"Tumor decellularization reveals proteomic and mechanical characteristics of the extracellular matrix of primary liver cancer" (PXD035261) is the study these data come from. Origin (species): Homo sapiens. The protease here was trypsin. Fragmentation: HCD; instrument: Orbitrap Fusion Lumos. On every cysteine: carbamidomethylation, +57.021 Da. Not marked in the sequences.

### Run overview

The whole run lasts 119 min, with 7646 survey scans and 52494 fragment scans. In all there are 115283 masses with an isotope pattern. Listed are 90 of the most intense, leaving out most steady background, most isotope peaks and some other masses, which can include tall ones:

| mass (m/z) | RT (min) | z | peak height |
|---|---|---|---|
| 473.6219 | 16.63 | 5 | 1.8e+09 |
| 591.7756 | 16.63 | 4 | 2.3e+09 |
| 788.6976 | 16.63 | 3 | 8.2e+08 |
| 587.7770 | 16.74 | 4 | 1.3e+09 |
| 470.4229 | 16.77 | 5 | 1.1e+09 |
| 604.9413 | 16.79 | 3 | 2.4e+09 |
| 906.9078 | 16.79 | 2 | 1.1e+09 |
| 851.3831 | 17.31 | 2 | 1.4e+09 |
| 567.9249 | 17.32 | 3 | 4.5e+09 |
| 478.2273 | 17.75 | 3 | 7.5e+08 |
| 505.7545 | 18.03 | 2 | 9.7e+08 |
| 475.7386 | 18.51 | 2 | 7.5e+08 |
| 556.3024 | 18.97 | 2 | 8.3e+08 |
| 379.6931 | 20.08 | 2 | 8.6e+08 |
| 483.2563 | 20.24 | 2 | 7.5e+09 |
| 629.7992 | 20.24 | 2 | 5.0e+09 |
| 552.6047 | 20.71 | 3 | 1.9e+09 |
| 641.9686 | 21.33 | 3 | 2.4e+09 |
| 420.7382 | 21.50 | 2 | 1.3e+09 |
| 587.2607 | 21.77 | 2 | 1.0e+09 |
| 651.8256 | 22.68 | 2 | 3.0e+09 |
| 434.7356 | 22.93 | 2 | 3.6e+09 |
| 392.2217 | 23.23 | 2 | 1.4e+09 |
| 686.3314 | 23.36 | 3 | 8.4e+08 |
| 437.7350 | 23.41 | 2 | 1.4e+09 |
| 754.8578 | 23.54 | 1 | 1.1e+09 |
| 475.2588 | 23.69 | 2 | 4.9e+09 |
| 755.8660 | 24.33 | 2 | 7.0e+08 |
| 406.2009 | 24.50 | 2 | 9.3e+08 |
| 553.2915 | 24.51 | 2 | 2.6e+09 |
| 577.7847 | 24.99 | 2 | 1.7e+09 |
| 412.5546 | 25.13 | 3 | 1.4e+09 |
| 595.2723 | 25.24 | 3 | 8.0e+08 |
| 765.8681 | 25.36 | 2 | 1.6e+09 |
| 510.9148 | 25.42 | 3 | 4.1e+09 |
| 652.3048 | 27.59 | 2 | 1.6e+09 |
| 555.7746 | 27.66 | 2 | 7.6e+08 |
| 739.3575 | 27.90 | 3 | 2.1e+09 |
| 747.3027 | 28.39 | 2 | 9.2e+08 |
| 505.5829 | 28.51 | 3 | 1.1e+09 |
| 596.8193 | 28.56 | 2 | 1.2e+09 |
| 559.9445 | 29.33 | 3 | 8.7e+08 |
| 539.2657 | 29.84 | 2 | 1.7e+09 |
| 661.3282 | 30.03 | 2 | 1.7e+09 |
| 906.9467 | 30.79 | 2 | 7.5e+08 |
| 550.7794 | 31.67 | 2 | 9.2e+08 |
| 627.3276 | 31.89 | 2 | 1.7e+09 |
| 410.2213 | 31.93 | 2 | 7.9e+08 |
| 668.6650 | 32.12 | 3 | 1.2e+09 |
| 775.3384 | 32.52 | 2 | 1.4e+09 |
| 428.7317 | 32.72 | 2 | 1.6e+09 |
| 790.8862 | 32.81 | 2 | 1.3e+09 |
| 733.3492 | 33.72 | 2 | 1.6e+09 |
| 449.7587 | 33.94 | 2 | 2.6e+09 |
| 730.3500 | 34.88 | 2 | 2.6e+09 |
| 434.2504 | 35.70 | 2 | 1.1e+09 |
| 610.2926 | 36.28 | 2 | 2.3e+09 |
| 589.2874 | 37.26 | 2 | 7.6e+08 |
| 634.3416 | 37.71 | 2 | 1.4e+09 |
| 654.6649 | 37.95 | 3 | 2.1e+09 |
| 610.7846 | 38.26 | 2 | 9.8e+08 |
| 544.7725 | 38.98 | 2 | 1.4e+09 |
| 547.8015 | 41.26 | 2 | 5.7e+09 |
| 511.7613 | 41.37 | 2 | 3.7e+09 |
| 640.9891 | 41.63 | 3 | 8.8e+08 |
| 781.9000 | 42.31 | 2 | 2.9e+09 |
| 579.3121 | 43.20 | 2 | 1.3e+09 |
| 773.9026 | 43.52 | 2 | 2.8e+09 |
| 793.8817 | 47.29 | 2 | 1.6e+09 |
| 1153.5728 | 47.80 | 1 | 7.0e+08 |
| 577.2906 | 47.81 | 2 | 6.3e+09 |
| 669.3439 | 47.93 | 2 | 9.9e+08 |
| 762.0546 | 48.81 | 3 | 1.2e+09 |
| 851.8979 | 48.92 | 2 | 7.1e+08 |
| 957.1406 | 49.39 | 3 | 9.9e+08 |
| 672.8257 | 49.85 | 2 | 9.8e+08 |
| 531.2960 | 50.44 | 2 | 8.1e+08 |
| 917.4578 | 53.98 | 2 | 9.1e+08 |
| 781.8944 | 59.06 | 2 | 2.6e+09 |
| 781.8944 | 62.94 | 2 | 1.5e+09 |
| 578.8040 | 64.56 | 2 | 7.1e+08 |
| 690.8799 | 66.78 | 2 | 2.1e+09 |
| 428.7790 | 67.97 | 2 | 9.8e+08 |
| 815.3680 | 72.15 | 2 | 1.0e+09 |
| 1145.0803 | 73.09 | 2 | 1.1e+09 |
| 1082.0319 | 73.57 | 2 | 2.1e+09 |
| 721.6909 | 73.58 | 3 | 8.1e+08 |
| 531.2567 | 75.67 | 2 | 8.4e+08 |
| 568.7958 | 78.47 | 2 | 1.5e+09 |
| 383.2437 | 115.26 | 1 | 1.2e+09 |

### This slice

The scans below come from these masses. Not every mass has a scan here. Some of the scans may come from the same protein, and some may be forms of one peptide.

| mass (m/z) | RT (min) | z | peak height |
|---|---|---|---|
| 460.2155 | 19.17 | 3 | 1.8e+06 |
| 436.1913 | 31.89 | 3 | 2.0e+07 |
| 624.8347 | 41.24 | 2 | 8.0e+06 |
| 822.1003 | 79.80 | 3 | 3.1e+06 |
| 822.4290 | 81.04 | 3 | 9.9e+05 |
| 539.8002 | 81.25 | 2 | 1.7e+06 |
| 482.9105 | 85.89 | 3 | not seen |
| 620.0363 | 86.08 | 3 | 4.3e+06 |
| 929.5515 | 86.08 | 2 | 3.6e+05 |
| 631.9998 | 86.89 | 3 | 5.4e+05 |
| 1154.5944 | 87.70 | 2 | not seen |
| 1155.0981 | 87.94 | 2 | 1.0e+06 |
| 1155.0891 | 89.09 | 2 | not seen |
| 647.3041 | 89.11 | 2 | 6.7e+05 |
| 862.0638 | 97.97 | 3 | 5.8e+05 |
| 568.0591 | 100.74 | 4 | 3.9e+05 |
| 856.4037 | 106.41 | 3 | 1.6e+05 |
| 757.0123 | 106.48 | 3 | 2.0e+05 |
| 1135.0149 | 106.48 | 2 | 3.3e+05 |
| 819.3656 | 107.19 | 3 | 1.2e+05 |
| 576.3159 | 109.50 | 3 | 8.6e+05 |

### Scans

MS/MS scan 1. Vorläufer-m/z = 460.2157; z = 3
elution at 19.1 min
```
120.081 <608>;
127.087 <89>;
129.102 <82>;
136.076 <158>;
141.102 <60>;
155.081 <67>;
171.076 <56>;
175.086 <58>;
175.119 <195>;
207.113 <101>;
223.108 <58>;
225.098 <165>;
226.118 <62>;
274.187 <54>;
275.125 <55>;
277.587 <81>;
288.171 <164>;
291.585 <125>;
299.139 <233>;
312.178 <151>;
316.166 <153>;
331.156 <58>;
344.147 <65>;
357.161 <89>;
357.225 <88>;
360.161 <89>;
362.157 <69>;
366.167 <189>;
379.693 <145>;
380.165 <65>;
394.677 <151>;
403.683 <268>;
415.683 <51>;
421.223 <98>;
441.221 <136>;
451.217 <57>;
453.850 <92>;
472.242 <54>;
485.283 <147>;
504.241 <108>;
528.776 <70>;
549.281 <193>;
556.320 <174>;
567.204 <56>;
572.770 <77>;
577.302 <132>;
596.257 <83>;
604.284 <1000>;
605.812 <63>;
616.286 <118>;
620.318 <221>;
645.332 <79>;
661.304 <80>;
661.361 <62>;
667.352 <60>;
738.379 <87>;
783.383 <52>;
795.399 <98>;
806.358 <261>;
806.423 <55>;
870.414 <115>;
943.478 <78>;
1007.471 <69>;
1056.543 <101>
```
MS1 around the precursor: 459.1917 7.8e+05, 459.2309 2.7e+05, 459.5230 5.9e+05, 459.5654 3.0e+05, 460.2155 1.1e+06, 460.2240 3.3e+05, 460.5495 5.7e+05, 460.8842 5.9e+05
Best candidate: FSHHSYAQM[+15.9949]VR
Probability: 0.99
Source protein: Carboxypeptidase Z (CPZ, Q66K79)
Ion assignments:
175.119,y1
274.187,y2
421.223,y3
549.281,y4
620.318,y5
783.383,y6
870.414,y7
1007.471,y8
504.241,y8^2
572.770,y9^2
616.286,y10^2
596.257,b5
380.165,b6^2
415.683,b7^2
357.225,y3-64
485.283,y4-64
556.320,y5-64
943.478,y8-64
472.242,y8-64^2
207.113,a2
344.147,int SHH-18
362.157,int SHH
120.081,imm. F
136.076,imm. Y

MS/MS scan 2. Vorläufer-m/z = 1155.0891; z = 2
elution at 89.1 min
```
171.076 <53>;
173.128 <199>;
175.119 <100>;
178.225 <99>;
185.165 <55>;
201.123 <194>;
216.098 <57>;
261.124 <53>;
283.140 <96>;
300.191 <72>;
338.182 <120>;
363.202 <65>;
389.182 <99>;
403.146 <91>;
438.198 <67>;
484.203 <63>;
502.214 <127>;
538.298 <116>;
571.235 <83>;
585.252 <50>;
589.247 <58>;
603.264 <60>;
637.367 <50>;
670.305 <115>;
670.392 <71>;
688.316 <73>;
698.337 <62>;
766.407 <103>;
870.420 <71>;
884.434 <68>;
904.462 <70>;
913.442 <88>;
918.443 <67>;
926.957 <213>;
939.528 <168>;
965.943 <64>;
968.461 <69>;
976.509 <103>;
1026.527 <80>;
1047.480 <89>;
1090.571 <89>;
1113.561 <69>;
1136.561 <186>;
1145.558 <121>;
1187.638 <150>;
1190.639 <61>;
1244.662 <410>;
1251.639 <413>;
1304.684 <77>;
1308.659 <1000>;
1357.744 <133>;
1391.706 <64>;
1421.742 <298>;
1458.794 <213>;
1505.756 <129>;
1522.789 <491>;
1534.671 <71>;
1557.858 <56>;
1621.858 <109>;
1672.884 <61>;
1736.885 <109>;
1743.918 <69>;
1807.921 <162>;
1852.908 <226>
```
Best candidate: VSVN[+0.9840]TAN[+0.9840]VTLGPQLM[+15.9949]EVTVYR
Probability: 0.90
Source protein: Transmembrane glycoprotein NMB (GPNMB, Q14956)
Ion assignments:
175.119,y1
338.182,y2
538.298,y4
637.367,y5
766.407,y6
913.442,y7
1026.527,y8
1251.639,y10
1308.659,y11
1421.742,y12
1522.789,y13
1621.858,y14
1736.885,y15
1807.921,y16
904.462,y16^2
688.316,b7
1187.638,y10-64
1244.662,y11-64
1357.744,y12-64
1458.794,y13-64
1505.756,y13-17
1557.858,y14-64
1672.884,y15-64
1743.918,y16-64
670.305,b7-18
870.420,b9-18
173.128,int VT-28
201.123,int VT
261.124,int LM[+15.9949]
283.140,int GPQ
300.191,int VTV
389.182,int QLM[+15.9949]
403.146,int N[+0.9840]TAN[+0.9840]

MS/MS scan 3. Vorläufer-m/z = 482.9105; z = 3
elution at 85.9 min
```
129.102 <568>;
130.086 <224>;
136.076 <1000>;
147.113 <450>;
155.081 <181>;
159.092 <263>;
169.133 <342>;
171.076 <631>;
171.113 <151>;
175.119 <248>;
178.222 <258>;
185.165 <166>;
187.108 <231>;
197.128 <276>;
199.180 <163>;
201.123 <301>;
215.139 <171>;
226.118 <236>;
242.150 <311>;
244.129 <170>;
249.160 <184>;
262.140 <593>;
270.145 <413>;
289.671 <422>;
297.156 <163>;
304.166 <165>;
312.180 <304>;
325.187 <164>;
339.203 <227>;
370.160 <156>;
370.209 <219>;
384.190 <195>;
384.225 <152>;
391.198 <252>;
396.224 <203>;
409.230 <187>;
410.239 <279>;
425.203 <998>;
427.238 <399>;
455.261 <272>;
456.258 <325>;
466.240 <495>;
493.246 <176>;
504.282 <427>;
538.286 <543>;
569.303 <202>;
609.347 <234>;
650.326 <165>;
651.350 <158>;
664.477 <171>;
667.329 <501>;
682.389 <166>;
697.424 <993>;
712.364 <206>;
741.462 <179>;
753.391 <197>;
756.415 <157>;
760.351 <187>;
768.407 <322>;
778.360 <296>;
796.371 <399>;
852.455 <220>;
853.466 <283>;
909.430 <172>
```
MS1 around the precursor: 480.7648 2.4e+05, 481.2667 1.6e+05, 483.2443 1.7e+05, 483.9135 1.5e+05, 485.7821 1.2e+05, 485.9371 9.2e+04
Best candidate: FKDIFQ[+0.9840]EIYDK
Probability: 0.99
Source protein: Isocitrate dehydrogenase [NADP] cytoplasmic (IDH1, O75874)
Ion assignments:
147.113,y1
262.140,y2
425.203,y3
538.286,y4
667.329,y5
796.371,y6
650.326,y10^2
391.198,b3
504.282,b4
651.350,b5
909.430,b7
129.102,y1-18
130.086,y1-17
244.129,y2-18
778.360,y6-18
136.076,imm. Y

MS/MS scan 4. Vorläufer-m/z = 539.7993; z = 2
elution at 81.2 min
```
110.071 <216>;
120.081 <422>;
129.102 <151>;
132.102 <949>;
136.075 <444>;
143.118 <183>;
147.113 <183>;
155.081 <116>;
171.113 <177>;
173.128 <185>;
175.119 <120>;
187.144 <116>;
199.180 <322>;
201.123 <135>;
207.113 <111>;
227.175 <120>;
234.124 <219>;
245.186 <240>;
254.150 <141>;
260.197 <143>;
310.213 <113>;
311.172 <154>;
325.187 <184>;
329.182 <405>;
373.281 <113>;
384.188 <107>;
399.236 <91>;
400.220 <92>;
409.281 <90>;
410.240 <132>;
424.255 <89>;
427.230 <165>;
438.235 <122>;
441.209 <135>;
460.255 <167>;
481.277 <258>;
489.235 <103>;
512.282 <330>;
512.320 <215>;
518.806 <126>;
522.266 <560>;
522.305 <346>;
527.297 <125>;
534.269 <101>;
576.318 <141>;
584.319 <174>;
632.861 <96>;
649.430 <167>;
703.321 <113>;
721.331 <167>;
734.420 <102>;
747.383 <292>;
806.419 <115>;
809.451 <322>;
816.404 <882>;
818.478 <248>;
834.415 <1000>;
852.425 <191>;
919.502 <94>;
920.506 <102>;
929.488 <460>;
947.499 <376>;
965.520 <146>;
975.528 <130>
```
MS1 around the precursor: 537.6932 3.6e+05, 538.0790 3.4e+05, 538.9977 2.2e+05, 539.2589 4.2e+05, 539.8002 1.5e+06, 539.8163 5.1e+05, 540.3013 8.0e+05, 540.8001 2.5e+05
Best candidate: ILYHGYSLL
Probability: 0.99
Source protein: Collagen alpha-1(IV) chain (COL4A1, P02462)
Ion assignments:
132.102,y1
245.186,y2
852.425,y7
227.175,b2
527.297,b4
584.319,b5
747.383,b6
834.415,b7
947.499,b8
816.404,b7-18
929.488,b8-18
199.180,a2
806.419,a7
919.502,a8
173.128,int SL-28
201.123,int SL
110.071,imm. H
136.075,imm. Y
920.506,a8 iso1

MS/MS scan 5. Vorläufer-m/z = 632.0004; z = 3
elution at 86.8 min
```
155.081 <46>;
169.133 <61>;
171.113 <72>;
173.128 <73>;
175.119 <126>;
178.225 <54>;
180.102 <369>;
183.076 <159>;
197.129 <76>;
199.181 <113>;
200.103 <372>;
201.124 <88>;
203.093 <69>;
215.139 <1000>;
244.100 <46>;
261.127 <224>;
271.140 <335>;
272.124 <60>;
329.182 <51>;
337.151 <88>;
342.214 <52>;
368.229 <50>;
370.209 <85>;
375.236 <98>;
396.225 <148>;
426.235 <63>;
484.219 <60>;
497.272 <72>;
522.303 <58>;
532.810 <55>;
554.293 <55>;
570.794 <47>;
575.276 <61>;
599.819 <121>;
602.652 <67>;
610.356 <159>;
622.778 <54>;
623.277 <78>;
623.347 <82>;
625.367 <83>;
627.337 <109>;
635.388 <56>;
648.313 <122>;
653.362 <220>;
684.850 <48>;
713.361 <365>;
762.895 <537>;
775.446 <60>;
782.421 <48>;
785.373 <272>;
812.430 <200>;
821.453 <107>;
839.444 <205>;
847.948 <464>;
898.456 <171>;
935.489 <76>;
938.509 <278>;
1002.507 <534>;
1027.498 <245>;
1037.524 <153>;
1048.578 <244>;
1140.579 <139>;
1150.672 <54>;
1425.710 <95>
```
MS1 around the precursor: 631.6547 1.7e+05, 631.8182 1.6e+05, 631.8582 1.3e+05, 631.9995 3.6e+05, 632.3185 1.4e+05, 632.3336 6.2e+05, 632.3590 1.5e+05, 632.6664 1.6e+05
Best candidate: AQAVVGDLLELHCEALR
Probability: 0.99
Source protein: Fc receptor-like protein 5 (FCRL5, Q96RD9)
Ion assignments:
175.119,y1
648.313,y5
785.373,y6
898.456,y7
1027.498,y8
1140.579,y9
570.794,y9^2
627.337,y10^2
684.850,y11^2
1425.710,y12
713.361,y12^2
762.895,y13^2
812.430,y14^2
847.948,y15^2
200.103,b2
271.140,b3
370.209,b4
342.214,y3-17
183.076,b2-17
171.113,int AV
272.124,int VGD

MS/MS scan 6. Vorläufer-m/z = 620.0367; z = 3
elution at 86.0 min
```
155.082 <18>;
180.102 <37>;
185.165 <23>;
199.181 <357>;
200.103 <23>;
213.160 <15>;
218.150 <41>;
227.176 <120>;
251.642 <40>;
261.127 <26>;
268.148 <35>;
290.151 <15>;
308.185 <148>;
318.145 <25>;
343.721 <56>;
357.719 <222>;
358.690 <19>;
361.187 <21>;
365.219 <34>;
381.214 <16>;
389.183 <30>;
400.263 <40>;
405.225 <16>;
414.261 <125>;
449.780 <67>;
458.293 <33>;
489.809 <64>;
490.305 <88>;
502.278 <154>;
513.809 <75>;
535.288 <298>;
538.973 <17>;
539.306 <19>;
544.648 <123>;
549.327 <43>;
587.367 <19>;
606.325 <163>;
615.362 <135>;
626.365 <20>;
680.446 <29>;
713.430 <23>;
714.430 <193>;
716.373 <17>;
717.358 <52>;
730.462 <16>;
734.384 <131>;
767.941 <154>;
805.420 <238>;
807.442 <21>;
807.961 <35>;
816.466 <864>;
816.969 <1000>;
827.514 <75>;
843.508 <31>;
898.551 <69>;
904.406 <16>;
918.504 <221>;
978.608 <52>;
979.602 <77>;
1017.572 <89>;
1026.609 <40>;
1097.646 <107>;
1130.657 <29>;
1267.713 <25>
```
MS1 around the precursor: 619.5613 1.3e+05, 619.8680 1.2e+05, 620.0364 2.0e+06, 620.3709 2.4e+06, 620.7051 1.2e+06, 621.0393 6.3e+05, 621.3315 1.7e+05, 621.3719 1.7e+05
Best candidate: LLPPGIHIVIAQAPGYAK
Probability: 0.99
Source protein: Carboxypeptidase Z (CPZ, Q66K79)
Ion assignments:
218.150,y2
381.214,y3
535.288,y5
268.148,y5^2
606.325,y6
734.384,y7
805.420,y8
918.504,y9
1017.572,y10
1130.657,y11
1267.713,y12
767.941,y15^2
816.466,y16^2
544.648,y16^3
227.176,b2
717.358,y7-17
807.961,y16-17^2
199.181,a2
155.082,int PG
185.165,int IV-28
200.103,int AQ
213.160,int IV
318.145,int PGY
365.219,int LPPG
389.183,int APGY
405.225,int PGIH
502.278,int PPGIH
615.362,int PPGIHI
816.969,y16^2 iso1

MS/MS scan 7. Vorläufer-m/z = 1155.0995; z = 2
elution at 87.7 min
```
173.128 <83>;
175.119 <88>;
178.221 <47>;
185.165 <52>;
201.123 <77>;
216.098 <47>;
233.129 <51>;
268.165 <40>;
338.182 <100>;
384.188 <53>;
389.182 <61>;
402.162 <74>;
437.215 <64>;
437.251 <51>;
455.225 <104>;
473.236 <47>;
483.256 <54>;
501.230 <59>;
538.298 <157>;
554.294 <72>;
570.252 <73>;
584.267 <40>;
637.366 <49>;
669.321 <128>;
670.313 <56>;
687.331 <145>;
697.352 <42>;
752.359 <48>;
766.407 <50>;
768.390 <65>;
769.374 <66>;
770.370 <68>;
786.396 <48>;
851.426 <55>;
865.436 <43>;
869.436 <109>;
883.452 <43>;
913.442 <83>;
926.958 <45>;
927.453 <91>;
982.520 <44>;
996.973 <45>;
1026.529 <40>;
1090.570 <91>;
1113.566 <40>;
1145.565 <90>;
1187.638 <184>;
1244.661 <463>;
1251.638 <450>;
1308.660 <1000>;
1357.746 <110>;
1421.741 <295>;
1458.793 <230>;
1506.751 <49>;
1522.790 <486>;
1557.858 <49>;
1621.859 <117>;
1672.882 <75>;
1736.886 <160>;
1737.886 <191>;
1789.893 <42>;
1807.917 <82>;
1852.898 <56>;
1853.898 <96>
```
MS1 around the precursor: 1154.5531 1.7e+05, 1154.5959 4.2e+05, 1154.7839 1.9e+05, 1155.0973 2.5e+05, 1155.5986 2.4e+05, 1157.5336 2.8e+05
Best candidate: VSVNTAN[+0.9840]VTLGPQLM[+15.9949]EVTVYR via the M+1 peak
Probability: 0.90
Source protein: Transmembrane glycoprotein NMB (GPNMB, Q14956)
Ion assignments:
175.119,y1
338.182,y2
437.251,y3
538.298,y4
637.366,y5
766.407,y6
913.442,y7
1026.529,y8
1251.638,y10
1308.660,y11
1421.741,y12
1522.790,y13
1621.859,y14
1736.886,y15
1807.917,y16
687.331,b7
786.396,b8
1187.638,y10-64
1244.661,y11-64
1357.746,y12-64
1458.793,y13-64
1557.858,y14-64
1672.882,y15-64
268.165,b3-18
483.256,b5-18
554.294,b6-18
669.321,b7-18
768.390,b8-18
769.374,b8-17
869.436,b9-18
982.520,b10-18
173.128,int VT-28
201.123,int VT
216.098,int NT
389.182,int QLM[+15.9949]
402.162,int NTAN[+0.9840]
1737.886,y15 iso1

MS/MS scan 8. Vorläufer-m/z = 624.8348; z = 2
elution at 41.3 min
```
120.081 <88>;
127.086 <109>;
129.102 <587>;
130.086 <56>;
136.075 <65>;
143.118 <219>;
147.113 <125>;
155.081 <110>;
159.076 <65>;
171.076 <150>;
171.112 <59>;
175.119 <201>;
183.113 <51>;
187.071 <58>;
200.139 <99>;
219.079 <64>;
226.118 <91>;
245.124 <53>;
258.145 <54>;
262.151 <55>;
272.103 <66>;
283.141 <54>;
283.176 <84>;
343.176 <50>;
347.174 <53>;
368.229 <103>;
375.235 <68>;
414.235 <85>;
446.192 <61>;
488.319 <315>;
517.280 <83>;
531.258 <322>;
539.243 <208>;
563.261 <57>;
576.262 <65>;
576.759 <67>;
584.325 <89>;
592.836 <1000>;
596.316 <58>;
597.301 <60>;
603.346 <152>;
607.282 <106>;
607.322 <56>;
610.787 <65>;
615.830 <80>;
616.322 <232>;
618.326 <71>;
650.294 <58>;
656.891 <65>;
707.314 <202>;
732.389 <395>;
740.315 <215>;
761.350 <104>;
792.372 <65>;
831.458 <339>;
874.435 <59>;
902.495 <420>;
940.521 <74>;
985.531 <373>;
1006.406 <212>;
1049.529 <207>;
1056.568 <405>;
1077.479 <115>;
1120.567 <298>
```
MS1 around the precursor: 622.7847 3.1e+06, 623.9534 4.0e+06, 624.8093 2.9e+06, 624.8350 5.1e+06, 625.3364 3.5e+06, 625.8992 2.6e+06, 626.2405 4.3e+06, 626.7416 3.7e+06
Best candidate: KAM[+15.9949]AVEDIISR
Probability: 0.99
Source protein: Complement component C8 alpha chain (C8A, P07357)
Ion assignments:
175.119,y1
262.151,y2
375.235,y3
488.319,y4
603.346,y5
732.389,y6
831.458,y7
902.495,y8
1049.529,y9
1120.567,y10
200.139,b2
347.174,b3
517.280,b5
761.350,b7
874.435,b8
245.124,y2-17
985.531,y9-64
1056.568,y10-64
183.113,b2-17
283.176,b3-64
592.836,p-64^2
615.830,p-18^2
616.322,p-17^2

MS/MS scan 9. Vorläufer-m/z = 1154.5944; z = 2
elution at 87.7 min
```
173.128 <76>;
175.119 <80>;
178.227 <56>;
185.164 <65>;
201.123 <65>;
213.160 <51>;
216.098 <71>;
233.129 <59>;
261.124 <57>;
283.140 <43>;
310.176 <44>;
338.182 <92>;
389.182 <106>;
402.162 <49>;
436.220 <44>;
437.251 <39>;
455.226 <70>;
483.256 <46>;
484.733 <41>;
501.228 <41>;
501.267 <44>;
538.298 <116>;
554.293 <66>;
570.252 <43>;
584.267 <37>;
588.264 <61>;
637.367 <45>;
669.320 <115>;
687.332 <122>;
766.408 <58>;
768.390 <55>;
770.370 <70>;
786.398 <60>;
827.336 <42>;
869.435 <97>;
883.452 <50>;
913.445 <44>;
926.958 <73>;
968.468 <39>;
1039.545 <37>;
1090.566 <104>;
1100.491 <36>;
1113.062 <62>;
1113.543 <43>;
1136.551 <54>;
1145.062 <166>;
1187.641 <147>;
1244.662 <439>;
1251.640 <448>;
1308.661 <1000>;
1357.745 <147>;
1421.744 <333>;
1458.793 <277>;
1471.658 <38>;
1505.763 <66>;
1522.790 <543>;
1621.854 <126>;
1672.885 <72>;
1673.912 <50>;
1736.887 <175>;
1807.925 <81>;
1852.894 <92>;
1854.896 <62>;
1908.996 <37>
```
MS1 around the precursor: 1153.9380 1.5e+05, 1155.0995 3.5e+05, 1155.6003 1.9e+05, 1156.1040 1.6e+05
Relative to scan 2, this peptide measures about 0.99 Da lighter. Recurring here: scan 2's y7, y10, y11, y12, y13, y14, y15 and y16. Shifted by that mass: scan 2's b7 to 687.332.
Best candidate: VSVNTAN[+0.9840]VTLGPQLM[+15.9949]EVTVYR
Probability: 0.98
Source protein: Transmembrane glycoprotein NMB (GPNMB, Q14956)
Ion assignments:
175.119,y1
338.182,y2
437.251,y3
538.298,y4
637.367,y5
766.408,y6
913.445,y7
1251.640,y10
1308.661,y11
1421.744,y12
1522.790,y13
1621.854,y14
1736.887,y15
1807.925,y16
501.267,b5
687.332,b7
786.398,b8
1187.641,y10-64
1244.662,y11-64
1357.745,y12-64
1458.793,y13-64
1505.763,y13-17
1672.885,y15-64
483.256,b5-18
554.293,b6-18
669.320,b7-18
768.390,b8-18
869.435,b9-18
1039.545,b11-18
173.128,int VT-28
201.123,int VT
216.098,int NT
283.140,int GPQ
389.182,int QLM[+15.9949]
402.162,int NTAN[+0.9840]

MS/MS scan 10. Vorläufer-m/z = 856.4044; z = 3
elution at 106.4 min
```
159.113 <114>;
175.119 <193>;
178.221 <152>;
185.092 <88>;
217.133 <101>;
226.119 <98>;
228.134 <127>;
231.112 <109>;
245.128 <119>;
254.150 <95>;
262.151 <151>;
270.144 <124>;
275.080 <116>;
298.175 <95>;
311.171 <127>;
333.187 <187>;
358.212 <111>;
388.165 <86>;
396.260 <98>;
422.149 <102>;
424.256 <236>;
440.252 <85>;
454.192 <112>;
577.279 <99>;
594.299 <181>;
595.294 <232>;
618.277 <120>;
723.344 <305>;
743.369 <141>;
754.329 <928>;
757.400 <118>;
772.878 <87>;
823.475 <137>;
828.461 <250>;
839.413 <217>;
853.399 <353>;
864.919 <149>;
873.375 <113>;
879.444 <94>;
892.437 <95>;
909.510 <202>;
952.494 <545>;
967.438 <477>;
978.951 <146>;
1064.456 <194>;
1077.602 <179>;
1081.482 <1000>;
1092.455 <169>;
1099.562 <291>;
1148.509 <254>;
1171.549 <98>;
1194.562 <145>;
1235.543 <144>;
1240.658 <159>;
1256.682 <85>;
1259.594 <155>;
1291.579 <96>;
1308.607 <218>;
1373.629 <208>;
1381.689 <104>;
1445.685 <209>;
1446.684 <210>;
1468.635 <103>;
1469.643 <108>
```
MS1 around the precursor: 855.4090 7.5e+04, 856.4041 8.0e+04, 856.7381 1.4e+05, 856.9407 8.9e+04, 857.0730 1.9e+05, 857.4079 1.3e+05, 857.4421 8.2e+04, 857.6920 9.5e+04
Best candidate: KFSTMPFLFCNINNVCNFASR
Probability: 0.99
Source protein: Collagen alpha-1(IV) chain (COL4A1, P02462)
Ion assignments:
175.119,y1
262.151,y2
333.187,y3
594.299,y5
754.329,y6
853.399,y7
967.438,y8
1081.482,y9
1194.562,y10
1308.607,y11
1468.635,y12
595.294,b5
839.413,b7
952.494,b8
1099.562,b9
1259.594,b10
1373.629,b11
1064.456,y9-17
1291.579,y11-17
577.279,b5-18
217.133,int PF-28
228.134,int NI
245.128,int PF
275.080,int CN
358.212,int PFL
388.165,int CNI
422.149,int FCN
1469.643,y12 iso1

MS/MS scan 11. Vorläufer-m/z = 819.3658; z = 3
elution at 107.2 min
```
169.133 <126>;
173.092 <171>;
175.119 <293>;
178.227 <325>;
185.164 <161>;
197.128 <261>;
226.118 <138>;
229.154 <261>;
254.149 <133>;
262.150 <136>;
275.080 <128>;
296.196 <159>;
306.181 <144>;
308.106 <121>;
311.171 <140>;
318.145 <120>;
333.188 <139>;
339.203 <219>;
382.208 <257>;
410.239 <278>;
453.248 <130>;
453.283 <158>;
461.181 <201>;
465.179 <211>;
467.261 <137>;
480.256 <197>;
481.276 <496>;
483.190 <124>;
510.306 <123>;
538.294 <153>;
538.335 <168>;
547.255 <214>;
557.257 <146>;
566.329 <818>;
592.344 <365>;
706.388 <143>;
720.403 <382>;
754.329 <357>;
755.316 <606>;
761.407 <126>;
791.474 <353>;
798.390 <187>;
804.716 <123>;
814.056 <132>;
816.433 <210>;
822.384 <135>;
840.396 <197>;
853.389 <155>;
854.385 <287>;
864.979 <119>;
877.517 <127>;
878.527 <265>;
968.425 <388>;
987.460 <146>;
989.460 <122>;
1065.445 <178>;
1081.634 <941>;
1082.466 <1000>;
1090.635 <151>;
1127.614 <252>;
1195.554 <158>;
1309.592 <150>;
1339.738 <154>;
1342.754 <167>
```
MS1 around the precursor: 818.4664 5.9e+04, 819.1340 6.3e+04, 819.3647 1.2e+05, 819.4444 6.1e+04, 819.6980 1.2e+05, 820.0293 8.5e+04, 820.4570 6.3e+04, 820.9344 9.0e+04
Against scan 10, the neutral mass is about 111.12 Da lighter. Shared peaks include that scan's y1, y2 and y3.
Best candidate: FSTM[+15.9949]PFLFCNINNVCN[+0.9840]FASR
Probability: 0.60
Close rivals: FSTM[+15.9949]PFLFCNINN[+0.9840]VCNFASR, 0.35
Positional isomers that this scan does not fully resolve.
Source protein: Collagen alpha-1(IV) chain (COL4A1, P02462)
Ion assignments for the leading candidate:
175.119,y1
262.150,y2
333.188,y3
480.256,y4
755.316,y6
854.385,y7
968.425,y8
1082.466,y9
1195.554,y10
1309.592,y11
483.190,b4
840.396,b7
987.460,b8
1065.445,y9-17
318.145,b3-18
465.179,b4-18
822.384,b7-18

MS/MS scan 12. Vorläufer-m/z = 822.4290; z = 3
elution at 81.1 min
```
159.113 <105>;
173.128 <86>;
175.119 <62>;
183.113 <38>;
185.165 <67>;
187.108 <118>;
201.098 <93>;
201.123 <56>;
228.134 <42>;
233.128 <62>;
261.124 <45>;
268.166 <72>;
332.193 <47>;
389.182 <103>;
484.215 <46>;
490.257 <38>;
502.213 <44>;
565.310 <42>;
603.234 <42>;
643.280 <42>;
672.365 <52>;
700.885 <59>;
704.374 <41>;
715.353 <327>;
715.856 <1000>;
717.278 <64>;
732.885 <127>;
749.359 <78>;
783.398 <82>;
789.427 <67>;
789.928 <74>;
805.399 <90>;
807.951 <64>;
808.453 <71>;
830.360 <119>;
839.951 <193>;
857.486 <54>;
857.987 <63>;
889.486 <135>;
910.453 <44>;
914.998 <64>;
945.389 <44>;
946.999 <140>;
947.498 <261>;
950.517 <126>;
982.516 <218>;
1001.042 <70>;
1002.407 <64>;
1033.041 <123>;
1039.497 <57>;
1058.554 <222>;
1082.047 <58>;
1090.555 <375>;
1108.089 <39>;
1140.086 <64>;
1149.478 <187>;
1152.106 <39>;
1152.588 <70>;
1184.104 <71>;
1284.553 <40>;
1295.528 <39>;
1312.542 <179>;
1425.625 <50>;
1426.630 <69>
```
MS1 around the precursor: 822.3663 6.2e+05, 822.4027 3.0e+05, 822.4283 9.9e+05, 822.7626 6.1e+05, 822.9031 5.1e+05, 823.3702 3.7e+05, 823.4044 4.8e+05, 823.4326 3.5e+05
Best candidate: VSVN[+0.9840]TAN[+0.9840]VTLGPQLM[+15.9949]EVTVYRR
Probability: 0.75
Close rivals: VSVN[+0.9840]TAN[+0.9840]VTLGP[+15.9949]QLMEVTVYRR, 0.20
Positional isomers that this scan does not fully resolve.
Source protein: Transmembrane glycoprotein NMB (GPNMB, Q14956)
Ion assignments for the leading candidate:
175.119,y1
704.374,y11^2
732.885,y12^2
789.427,y13^2
839.951,y14^2
889.486,y15^2
946.999,y16^2
982.516,y17^2
1033.041,y18^2
1090.555,y19^2
1140.086,y20^2
187.108,b2
700.885,y12-64^2
807.951,y14-64^2
857.486,y15-64^2
914.998,y16-64^2
950.517,y17-64^2
1001.042,y18-64^2
1058.554,y19-64^2
1082.047,y19-17^2
1108.089,y20-64^2
268.166,b3-18
159.113,a2
389.182,int QLM[+15.9949]
789.928,y13^2 iso1
808.453,y14-64^2 iso1
857.987,y15-64^2 iso1
947.498,y16^2 iso1

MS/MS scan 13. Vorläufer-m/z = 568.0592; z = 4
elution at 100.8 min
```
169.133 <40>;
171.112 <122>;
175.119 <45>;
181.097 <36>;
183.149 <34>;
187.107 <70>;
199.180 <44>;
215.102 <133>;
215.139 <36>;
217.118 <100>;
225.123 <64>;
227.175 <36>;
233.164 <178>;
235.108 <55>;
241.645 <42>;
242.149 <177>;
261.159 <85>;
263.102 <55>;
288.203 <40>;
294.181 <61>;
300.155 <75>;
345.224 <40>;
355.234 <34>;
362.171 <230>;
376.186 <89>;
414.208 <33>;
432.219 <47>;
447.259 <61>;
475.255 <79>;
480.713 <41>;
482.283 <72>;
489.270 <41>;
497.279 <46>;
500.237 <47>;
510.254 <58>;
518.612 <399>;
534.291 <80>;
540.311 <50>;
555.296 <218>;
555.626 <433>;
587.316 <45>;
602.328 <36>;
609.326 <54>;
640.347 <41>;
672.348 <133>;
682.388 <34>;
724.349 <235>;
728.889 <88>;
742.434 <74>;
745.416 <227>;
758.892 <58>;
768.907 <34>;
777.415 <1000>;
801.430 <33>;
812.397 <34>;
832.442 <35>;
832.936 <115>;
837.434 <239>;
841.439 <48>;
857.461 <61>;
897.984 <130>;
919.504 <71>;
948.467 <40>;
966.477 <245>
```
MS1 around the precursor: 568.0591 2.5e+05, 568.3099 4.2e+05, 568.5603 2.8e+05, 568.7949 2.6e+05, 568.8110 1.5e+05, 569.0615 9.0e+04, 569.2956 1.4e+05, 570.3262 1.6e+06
Best candidate: VDFILQPLGM[+15.9949]GPKN[+0.9840]FIHGLR
Probability: 0.75
Close rivals: VDFILQPLGMGP[+15.9949]KN[+0.9840]FIHGLR, 0.20
Positional isomers that this scan does not fully resolve.
Source protein: Carboxypeptidase Z (CPZ, Q66K79)
Ion assignments for the leading candidate:
175.119,y1
288.203,y2
345.224,y3
482.283,y4
241.645,y4^2
742.434,y6
857.461,y7
672.348,y12^2
728.889,y13^2
777.415,y14^2
518.612,y14^3
841.439,y15^2
897.984,y16^2
215.102,b2
362.171,b3
475.255,b4
640.347,y12-64^2
745.416,y14-64^2
768.907,y14-17^2
832.936,y15-17^2
187.107,a2
447.259,a4
171.112,int LG
199.180,int IL-28
227.175,int IL
233.164,int FI-28
235.108,int DF-28
242.149,int LQ
261.159,int FI
263.102,int DF
355.234,int ILQ
376.186,int DFI
489.270,int DFIL

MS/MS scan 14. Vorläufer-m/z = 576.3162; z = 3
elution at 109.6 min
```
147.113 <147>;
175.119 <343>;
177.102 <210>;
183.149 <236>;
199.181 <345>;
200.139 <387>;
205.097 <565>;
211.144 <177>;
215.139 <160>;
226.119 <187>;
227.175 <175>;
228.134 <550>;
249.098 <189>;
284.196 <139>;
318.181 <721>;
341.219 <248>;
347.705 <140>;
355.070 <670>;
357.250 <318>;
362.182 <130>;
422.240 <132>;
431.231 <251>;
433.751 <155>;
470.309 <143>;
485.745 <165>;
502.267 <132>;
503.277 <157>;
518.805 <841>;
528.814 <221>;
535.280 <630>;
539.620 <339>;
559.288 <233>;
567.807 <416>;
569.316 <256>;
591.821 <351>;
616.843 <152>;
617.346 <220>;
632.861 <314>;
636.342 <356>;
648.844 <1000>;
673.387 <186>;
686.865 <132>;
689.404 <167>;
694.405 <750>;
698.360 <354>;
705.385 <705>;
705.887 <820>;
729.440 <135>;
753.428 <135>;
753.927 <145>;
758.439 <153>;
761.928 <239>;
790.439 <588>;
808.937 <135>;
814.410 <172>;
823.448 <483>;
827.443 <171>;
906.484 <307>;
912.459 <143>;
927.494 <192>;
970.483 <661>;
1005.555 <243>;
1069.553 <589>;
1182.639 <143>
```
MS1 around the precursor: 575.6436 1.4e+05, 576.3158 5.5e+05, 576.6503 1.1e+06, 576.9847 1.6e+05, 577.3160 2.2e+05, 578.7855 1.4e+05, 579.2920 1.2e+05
Best candidate: FGLLNIVM[+15.9949]EPFFKR
Probability: 0.99
Source protein: Dihydroxyacetone phosphate acyltransferase (GNPAT, O15228)
Ion assignments:
175.119,y1
694.405,y5
347.705,y5^2
823.448,y6
970.483,y7
485.745,y7^2
1069.553,y8
535.280,y8^2
1182.639,y9
591.821,y9^2
648.844,y10^2
705.385,y11^2
761.928,y12^2
790.439,y13^2
205.097,b2
318.181,b3
906.484,y7-64
1005.555,y8-64
503.277,y8-64^2
616.843,y10-64^2
673.387,y11-64^2
758.439,y13-64^2
177.102,a2
199.181,int LL-28
200.139,int LN-28
227.175,int LL
228.134,int LN
284.196,int GLL
341.219,int LLN
617.346,y10-64^2 iso1
705.887,y11^2 iso1

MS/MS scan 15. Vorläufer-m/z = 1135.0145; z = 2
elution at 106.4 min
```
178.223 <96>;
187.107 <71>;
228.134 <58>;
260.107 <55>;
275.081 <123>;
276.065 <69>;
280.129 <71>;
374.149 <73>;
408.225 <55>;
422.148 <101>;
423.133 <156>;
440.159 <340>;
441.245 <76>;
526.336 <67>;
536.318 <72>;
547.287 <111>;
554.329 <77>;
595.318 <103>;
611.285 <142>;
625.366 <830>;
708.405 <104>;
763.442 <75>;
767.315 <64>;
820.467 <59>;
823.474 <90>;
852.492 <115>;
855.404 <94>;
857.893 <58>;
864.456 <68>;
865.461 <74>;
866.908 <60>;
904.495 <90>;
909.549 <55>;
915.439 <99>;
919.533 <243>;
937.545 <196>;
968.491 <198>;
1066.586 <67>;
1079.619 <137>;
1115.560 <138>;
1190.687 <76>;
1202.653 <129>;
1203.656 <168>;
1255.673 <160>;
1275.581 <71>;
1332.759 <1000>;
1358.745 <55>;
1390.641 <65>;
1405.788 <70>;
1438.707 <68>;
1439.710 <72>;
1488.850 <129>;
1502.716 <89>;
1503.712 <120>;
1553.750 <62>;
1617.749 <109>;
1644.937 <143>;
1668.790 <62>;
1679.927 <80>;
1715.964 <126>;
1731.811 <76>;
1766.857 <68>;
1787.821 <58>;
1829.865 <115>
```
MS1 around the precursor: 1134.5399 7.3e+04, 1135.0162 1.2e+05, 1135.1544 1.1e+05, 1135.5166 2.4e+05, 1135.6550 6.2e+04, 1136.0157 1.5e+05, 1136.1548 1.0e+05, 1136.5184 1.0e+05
Best candidate: KFSTM[+15.9949]PFLFCNINNVCNF
Probability: 0.90
Source protein: Collagen alpha-1(IV) chain (COL4A1, P02462)
Ion assignments:
280.129,y2
440.159,y3
767.315,y6
611.285,b5
855.404,b7
968.491,b8
1115.560,b9
1275.581,b10
1502.716,b12
1829.865,b15
915.439,b15^2
422.148,y3-18
423.133,y3-17
547.287,b5-64
904.495,b8-64
1503.712,b12 iso1

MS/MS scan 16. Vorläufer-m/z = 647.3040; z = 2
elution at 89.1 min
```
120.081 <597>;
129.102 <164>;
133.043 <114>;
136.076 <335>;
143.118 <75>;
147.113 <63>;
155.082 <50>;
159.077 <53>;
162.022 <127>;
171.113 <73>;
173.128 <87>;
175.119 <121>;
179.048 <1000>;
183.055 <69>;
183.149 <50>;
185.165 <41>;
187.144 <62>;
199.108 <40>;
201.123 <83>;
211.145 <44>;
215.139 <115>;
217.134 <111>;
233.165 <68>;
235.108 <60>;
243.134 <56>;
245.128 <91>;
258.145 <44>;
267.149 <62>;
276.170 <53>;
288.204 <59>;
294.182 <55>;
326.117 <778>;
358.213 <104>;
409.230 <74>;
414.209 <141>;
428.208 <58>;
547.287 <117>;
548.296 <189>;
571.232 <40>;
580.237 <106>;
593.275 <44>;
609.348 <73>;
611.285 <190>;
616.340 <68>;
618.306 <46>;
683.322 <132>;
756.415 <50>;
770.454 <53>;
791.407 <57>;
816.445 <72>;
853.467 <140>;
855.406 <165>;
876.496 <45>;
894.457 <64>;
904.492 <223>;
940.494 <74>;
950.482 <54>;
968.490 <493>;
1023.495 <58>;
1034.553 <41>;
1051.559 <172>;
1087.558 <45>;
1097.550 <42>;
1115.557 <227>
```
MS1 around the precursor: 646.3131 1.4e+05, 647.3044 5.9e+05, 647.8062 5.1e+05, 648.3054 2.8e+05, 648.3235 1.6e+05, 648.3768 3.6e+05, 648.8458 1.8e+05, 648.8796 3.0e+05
Relative to scan 15, this peptide measures about 975.42 Da lighter. Recurring here: that scan's b5, b7, b8 and b9.
Best candidate: KFSTM[+15.9949]PFLFC
Probability: 0.99
Source protein: Collagen alpha-1(IV) chain (COL4A1, P02462)
Ion assignments:
179.048,y1
326.117,y2
683.322,y5
276.170,b2
611.285,b5
855.406,b7
428.208,b7^2
968.490,b8
1115.557,b9
547.287,b5-64
593.275,b5-18
791.407,b7-64
904.492,b8-64
950.482,b8-18
1051.559,b9-64
1097.550,b9-18
940.494,a8
1087.558,a9
217.134,int PF-28
235.108,int FS
245.128,int PF
358.213,int PFL
120.081,imm. F
133.043,imm. C(cam)

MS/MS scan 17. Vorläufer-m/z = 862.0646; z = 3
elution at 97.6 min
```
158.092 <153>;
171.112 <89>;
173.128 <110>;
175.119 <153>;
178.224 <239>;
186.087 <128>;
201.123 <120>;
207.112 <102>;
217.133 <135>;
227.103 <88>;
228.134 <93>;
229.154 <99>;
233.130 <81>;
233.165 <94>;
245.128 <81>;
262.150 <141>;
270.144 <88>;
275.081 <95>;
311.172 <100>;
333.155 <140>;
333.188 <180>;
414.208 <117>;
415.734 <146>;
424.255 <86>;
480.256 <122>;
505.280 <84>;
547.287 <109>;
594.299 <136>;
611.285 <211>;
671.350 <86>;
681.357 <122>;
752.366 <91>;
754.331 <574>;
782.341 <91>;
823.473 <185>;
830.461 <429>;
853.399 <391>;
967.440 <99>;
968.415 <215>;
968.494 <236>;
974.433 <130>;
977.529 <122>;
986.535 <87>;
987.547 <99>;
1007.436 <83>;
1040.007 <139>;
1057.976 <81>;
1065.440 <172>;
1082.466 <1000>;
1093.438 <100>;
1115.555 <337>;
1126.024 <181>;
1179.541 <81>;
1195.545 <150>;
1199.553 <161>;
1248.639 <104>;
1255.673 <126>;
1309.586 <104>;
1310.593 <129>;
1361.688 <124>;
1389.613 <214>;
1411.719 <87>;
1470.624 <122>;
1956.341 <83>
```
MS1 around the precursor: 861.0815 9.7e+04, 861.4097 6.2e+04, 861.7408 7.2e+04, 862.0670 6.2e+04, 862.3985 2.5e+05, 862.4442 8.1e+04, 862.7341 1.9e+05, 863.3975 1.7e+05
Relative to scan 10, the neutral mass is about 16.98 Da heavier. The peaks in common include scan 10's y1, y2, y3, y5, y6 and y7.
Best candidate: KFSTM[+15.9949]PFLFCNINN[+0.9840]VCNFASR
Probability: 0.65
Close rivals: KFSTM[+15.9949]PFLFCNIN[+0.9840]NVCNFASR, 0.35
Positional isomers that this scan does not fully resolve.
Source protein: Collagen alpha-1(IV) chain (COL4A1, P02462)
Ion assignments for the leading candidate:
175.119,y1
262.150,y2
333.188,y3
480.256,y4
594.299,y5
754.331,y6
853.399,y7
968.415,y8
1082.466,y9
1195.545,y10
1309.586,y11
611.285,b5
968.494,b8
1115.555,b9
1389.613,b11
158.092,y1-17
245.128,y2-17
1065.440,y9-17
547.287,b5-64
228.134,int NI
275.081,int CN
333.155,int NFA
505.280,int PFLF
1310.593,y11 iso1

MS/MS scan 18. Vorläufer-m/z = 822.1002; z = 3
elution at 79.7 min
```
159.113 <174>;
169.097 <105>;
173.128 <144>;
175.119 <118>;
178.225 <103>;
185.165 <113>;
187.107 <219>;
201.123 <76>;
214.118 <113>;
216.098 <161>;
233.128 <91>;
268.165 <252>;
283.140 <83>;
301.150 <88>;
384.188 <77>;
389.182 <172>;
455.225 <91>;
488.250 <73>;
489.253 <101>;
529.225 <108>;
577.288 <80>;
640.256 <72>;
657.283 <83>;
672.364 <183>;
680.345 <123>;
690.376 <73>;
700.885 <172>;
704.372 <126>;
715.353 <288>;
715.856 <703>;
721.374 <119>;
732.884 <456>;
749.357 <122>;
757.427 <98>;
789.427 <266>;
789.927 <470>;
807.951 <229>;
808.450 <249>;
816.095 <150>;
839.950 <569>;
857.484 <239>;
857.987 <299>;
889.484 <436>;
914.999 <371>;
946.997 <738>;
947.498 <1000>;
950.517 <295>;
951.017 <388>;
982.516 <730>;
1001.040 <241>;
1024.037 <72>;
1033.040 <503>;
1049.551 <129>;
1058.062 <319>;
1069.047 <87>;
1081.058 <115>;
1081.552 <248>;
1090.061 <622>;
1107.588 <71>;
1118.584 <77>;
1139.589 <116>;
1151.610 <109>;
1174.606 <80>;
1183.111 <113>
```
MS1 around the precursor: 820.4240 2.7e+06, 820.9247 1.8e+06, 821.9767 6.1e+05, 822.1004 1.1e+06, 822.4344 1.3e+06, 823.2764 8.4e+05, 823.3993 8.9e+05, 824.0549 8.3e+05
Best candidate: VSVNTAN[+0.9840]VTLGPQLM[+15.9949]EVTVYRR
Probability: 0.70
Close rivals: VSVNTAN[+0.9840]VTLGP[+15.9949]QLMEVTVYRR, 0.25
Positional isomers that this scan does not fully resolve.
Source protein: Transmembrane glycoprotein NMB (GPNMB, Q14956)
Ion assignments for the leading candidate:
175.119,y1
704.372,y11^2
732.884,y12^2
789.427,y13^2
839.950,y14^2
889.484,y15^2
946.997,y16^2
982.516,y17^2
1033.040,y18^2
1090.061,y19^2
1139.589,y20^2
1183.111,y21^2
187.107,b2
700.885,y12-64^2
757.427,y13-64^2
807.951,y14-64^2
857.484,y15-64^2
914.999,y16-64^2
950.517,y17-64^2
1001.040,y18-64^2
1024.037,y18-18^2
1058.062,y19-64^2
1081.058,y19-18^2
1081.552,y19-17^2
1174.606,y21-17^2
169.097,b2-18
268.165,b3-18
159.113,a2
816.095,p-18^3
173.128,int VT-28
201.123,int VT
214.118,int VN
216.098,int NT
283.140,int GPQ
301.150,int SVN
389.182,int QLM[+15.9949]
789.927,y13^2 iso1
808.450,y14-64^2 iso1
857.987,y15-64^2 iso1
947.498,y16^2 iso1
951.017,y17-64^2 iso1

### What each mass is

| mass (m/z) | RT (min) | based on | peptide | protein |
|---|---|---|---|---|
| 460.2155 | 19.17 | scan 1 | FSHHSYAQM[+15.9949]VR | CPZ |
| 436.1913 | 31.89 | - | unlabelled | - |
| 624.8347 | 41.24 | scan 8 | KAM[+15.9949]AVEDIISR | C8A |
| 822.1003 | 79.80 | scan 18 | VSVNTAN[+0.9840]VTLGPQLM[+15.9949]EVTVYRR (site uncertain) | GPNMB |
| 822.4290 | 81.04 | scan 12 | VSVN[+0.9840]TAN[+0.9840]VTLGPQLM[+15.9949]EVTVYRR (site uncertain) | GPNMB |
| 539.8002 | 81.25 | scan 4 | ILYHGYSLL | COL4A1 |
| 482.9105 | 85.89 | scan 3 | FKDIFQ[+0.9840]EIYDK | IDH1 |
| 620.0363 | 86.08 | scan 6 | LLPPGIHIVIAQAPGYAK | CPZ |
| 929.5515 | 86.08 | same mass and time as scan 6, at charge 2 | LLPPGIHIVIAQAPGYAK | CPZ |
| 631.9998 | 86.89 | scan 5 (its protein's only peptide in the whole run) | AQAVVGDLLELHCEALR | FCRL5 (rests on one peptide) |
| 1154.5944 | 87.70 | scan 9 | VSVNTAN[+0.9840]VTLGPQLM[+15.9949]EVTVYR | GPNMB |
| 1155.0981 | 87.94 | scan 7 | VSVNTAN[+0.9840]VTLGPQLM[+15.9949]EVTVYR via the M+1 peak | GPNMB |
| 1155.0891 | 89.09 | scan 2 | VSVN[+0.9840]TAN[+0.9840]VTLGPQLM[+15.9949]EVTVYR | GPNMB |
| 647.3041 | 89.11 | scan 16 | KFSTM[+15.9949]PFLFC | COL4A1 |
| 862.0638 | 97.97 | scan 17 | KFSTM[+15.9949]PFLFCNINN[+0.9840]VCNFASR (site uncertain) | COL4A1 |
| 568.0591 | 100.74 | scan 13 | VDFILQPLGM[+15.9949]GPKN[+0.9840]FIHGLR (site uncertain) | CPZ |
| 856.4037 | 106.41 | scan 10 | KFSTMPFLFCNINNVCNFASR | COL4A1 |
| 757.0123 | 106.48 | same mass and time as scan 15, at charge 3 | KFSTM[+15.9949]PFLFCNINNVCNF | COL4A1 |
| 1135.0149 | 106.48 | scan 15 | KFSTM[+15.9949]PFLFCNINNVCNF | COL4A1 |
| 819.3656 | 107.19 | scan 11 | FSTM[+15.9949]PFLFCNINNVCN[+0.9840]FASR (site uncertain) | COL4A1 |
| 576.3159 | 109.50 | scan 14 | FGLLNIVM[+15.9949]EPFFKR | GNPAT |

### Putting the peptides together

- Scans 1, 6 and 13: 3 peptides of Carboxypeptidase Z (CPZ, Q66K79). These scans cover residues 185-195, 543-560 and 577-596 of its 652 residues.
- Scans 2, 7, 9, 12 and 18: 2 peptides of Transmembrane glycoprotein NMB (GPNMB, Q14956). These scans cover residues 194-215 of its 572 residues.
- Scans 4, 10, 11, 15, 16 and 17: 5 peptides of Collagen alpha-1(IV) chain (COL4A1, P02462). These scans cover residues 1466-1474 and 1496-1516 of its 1669 residues.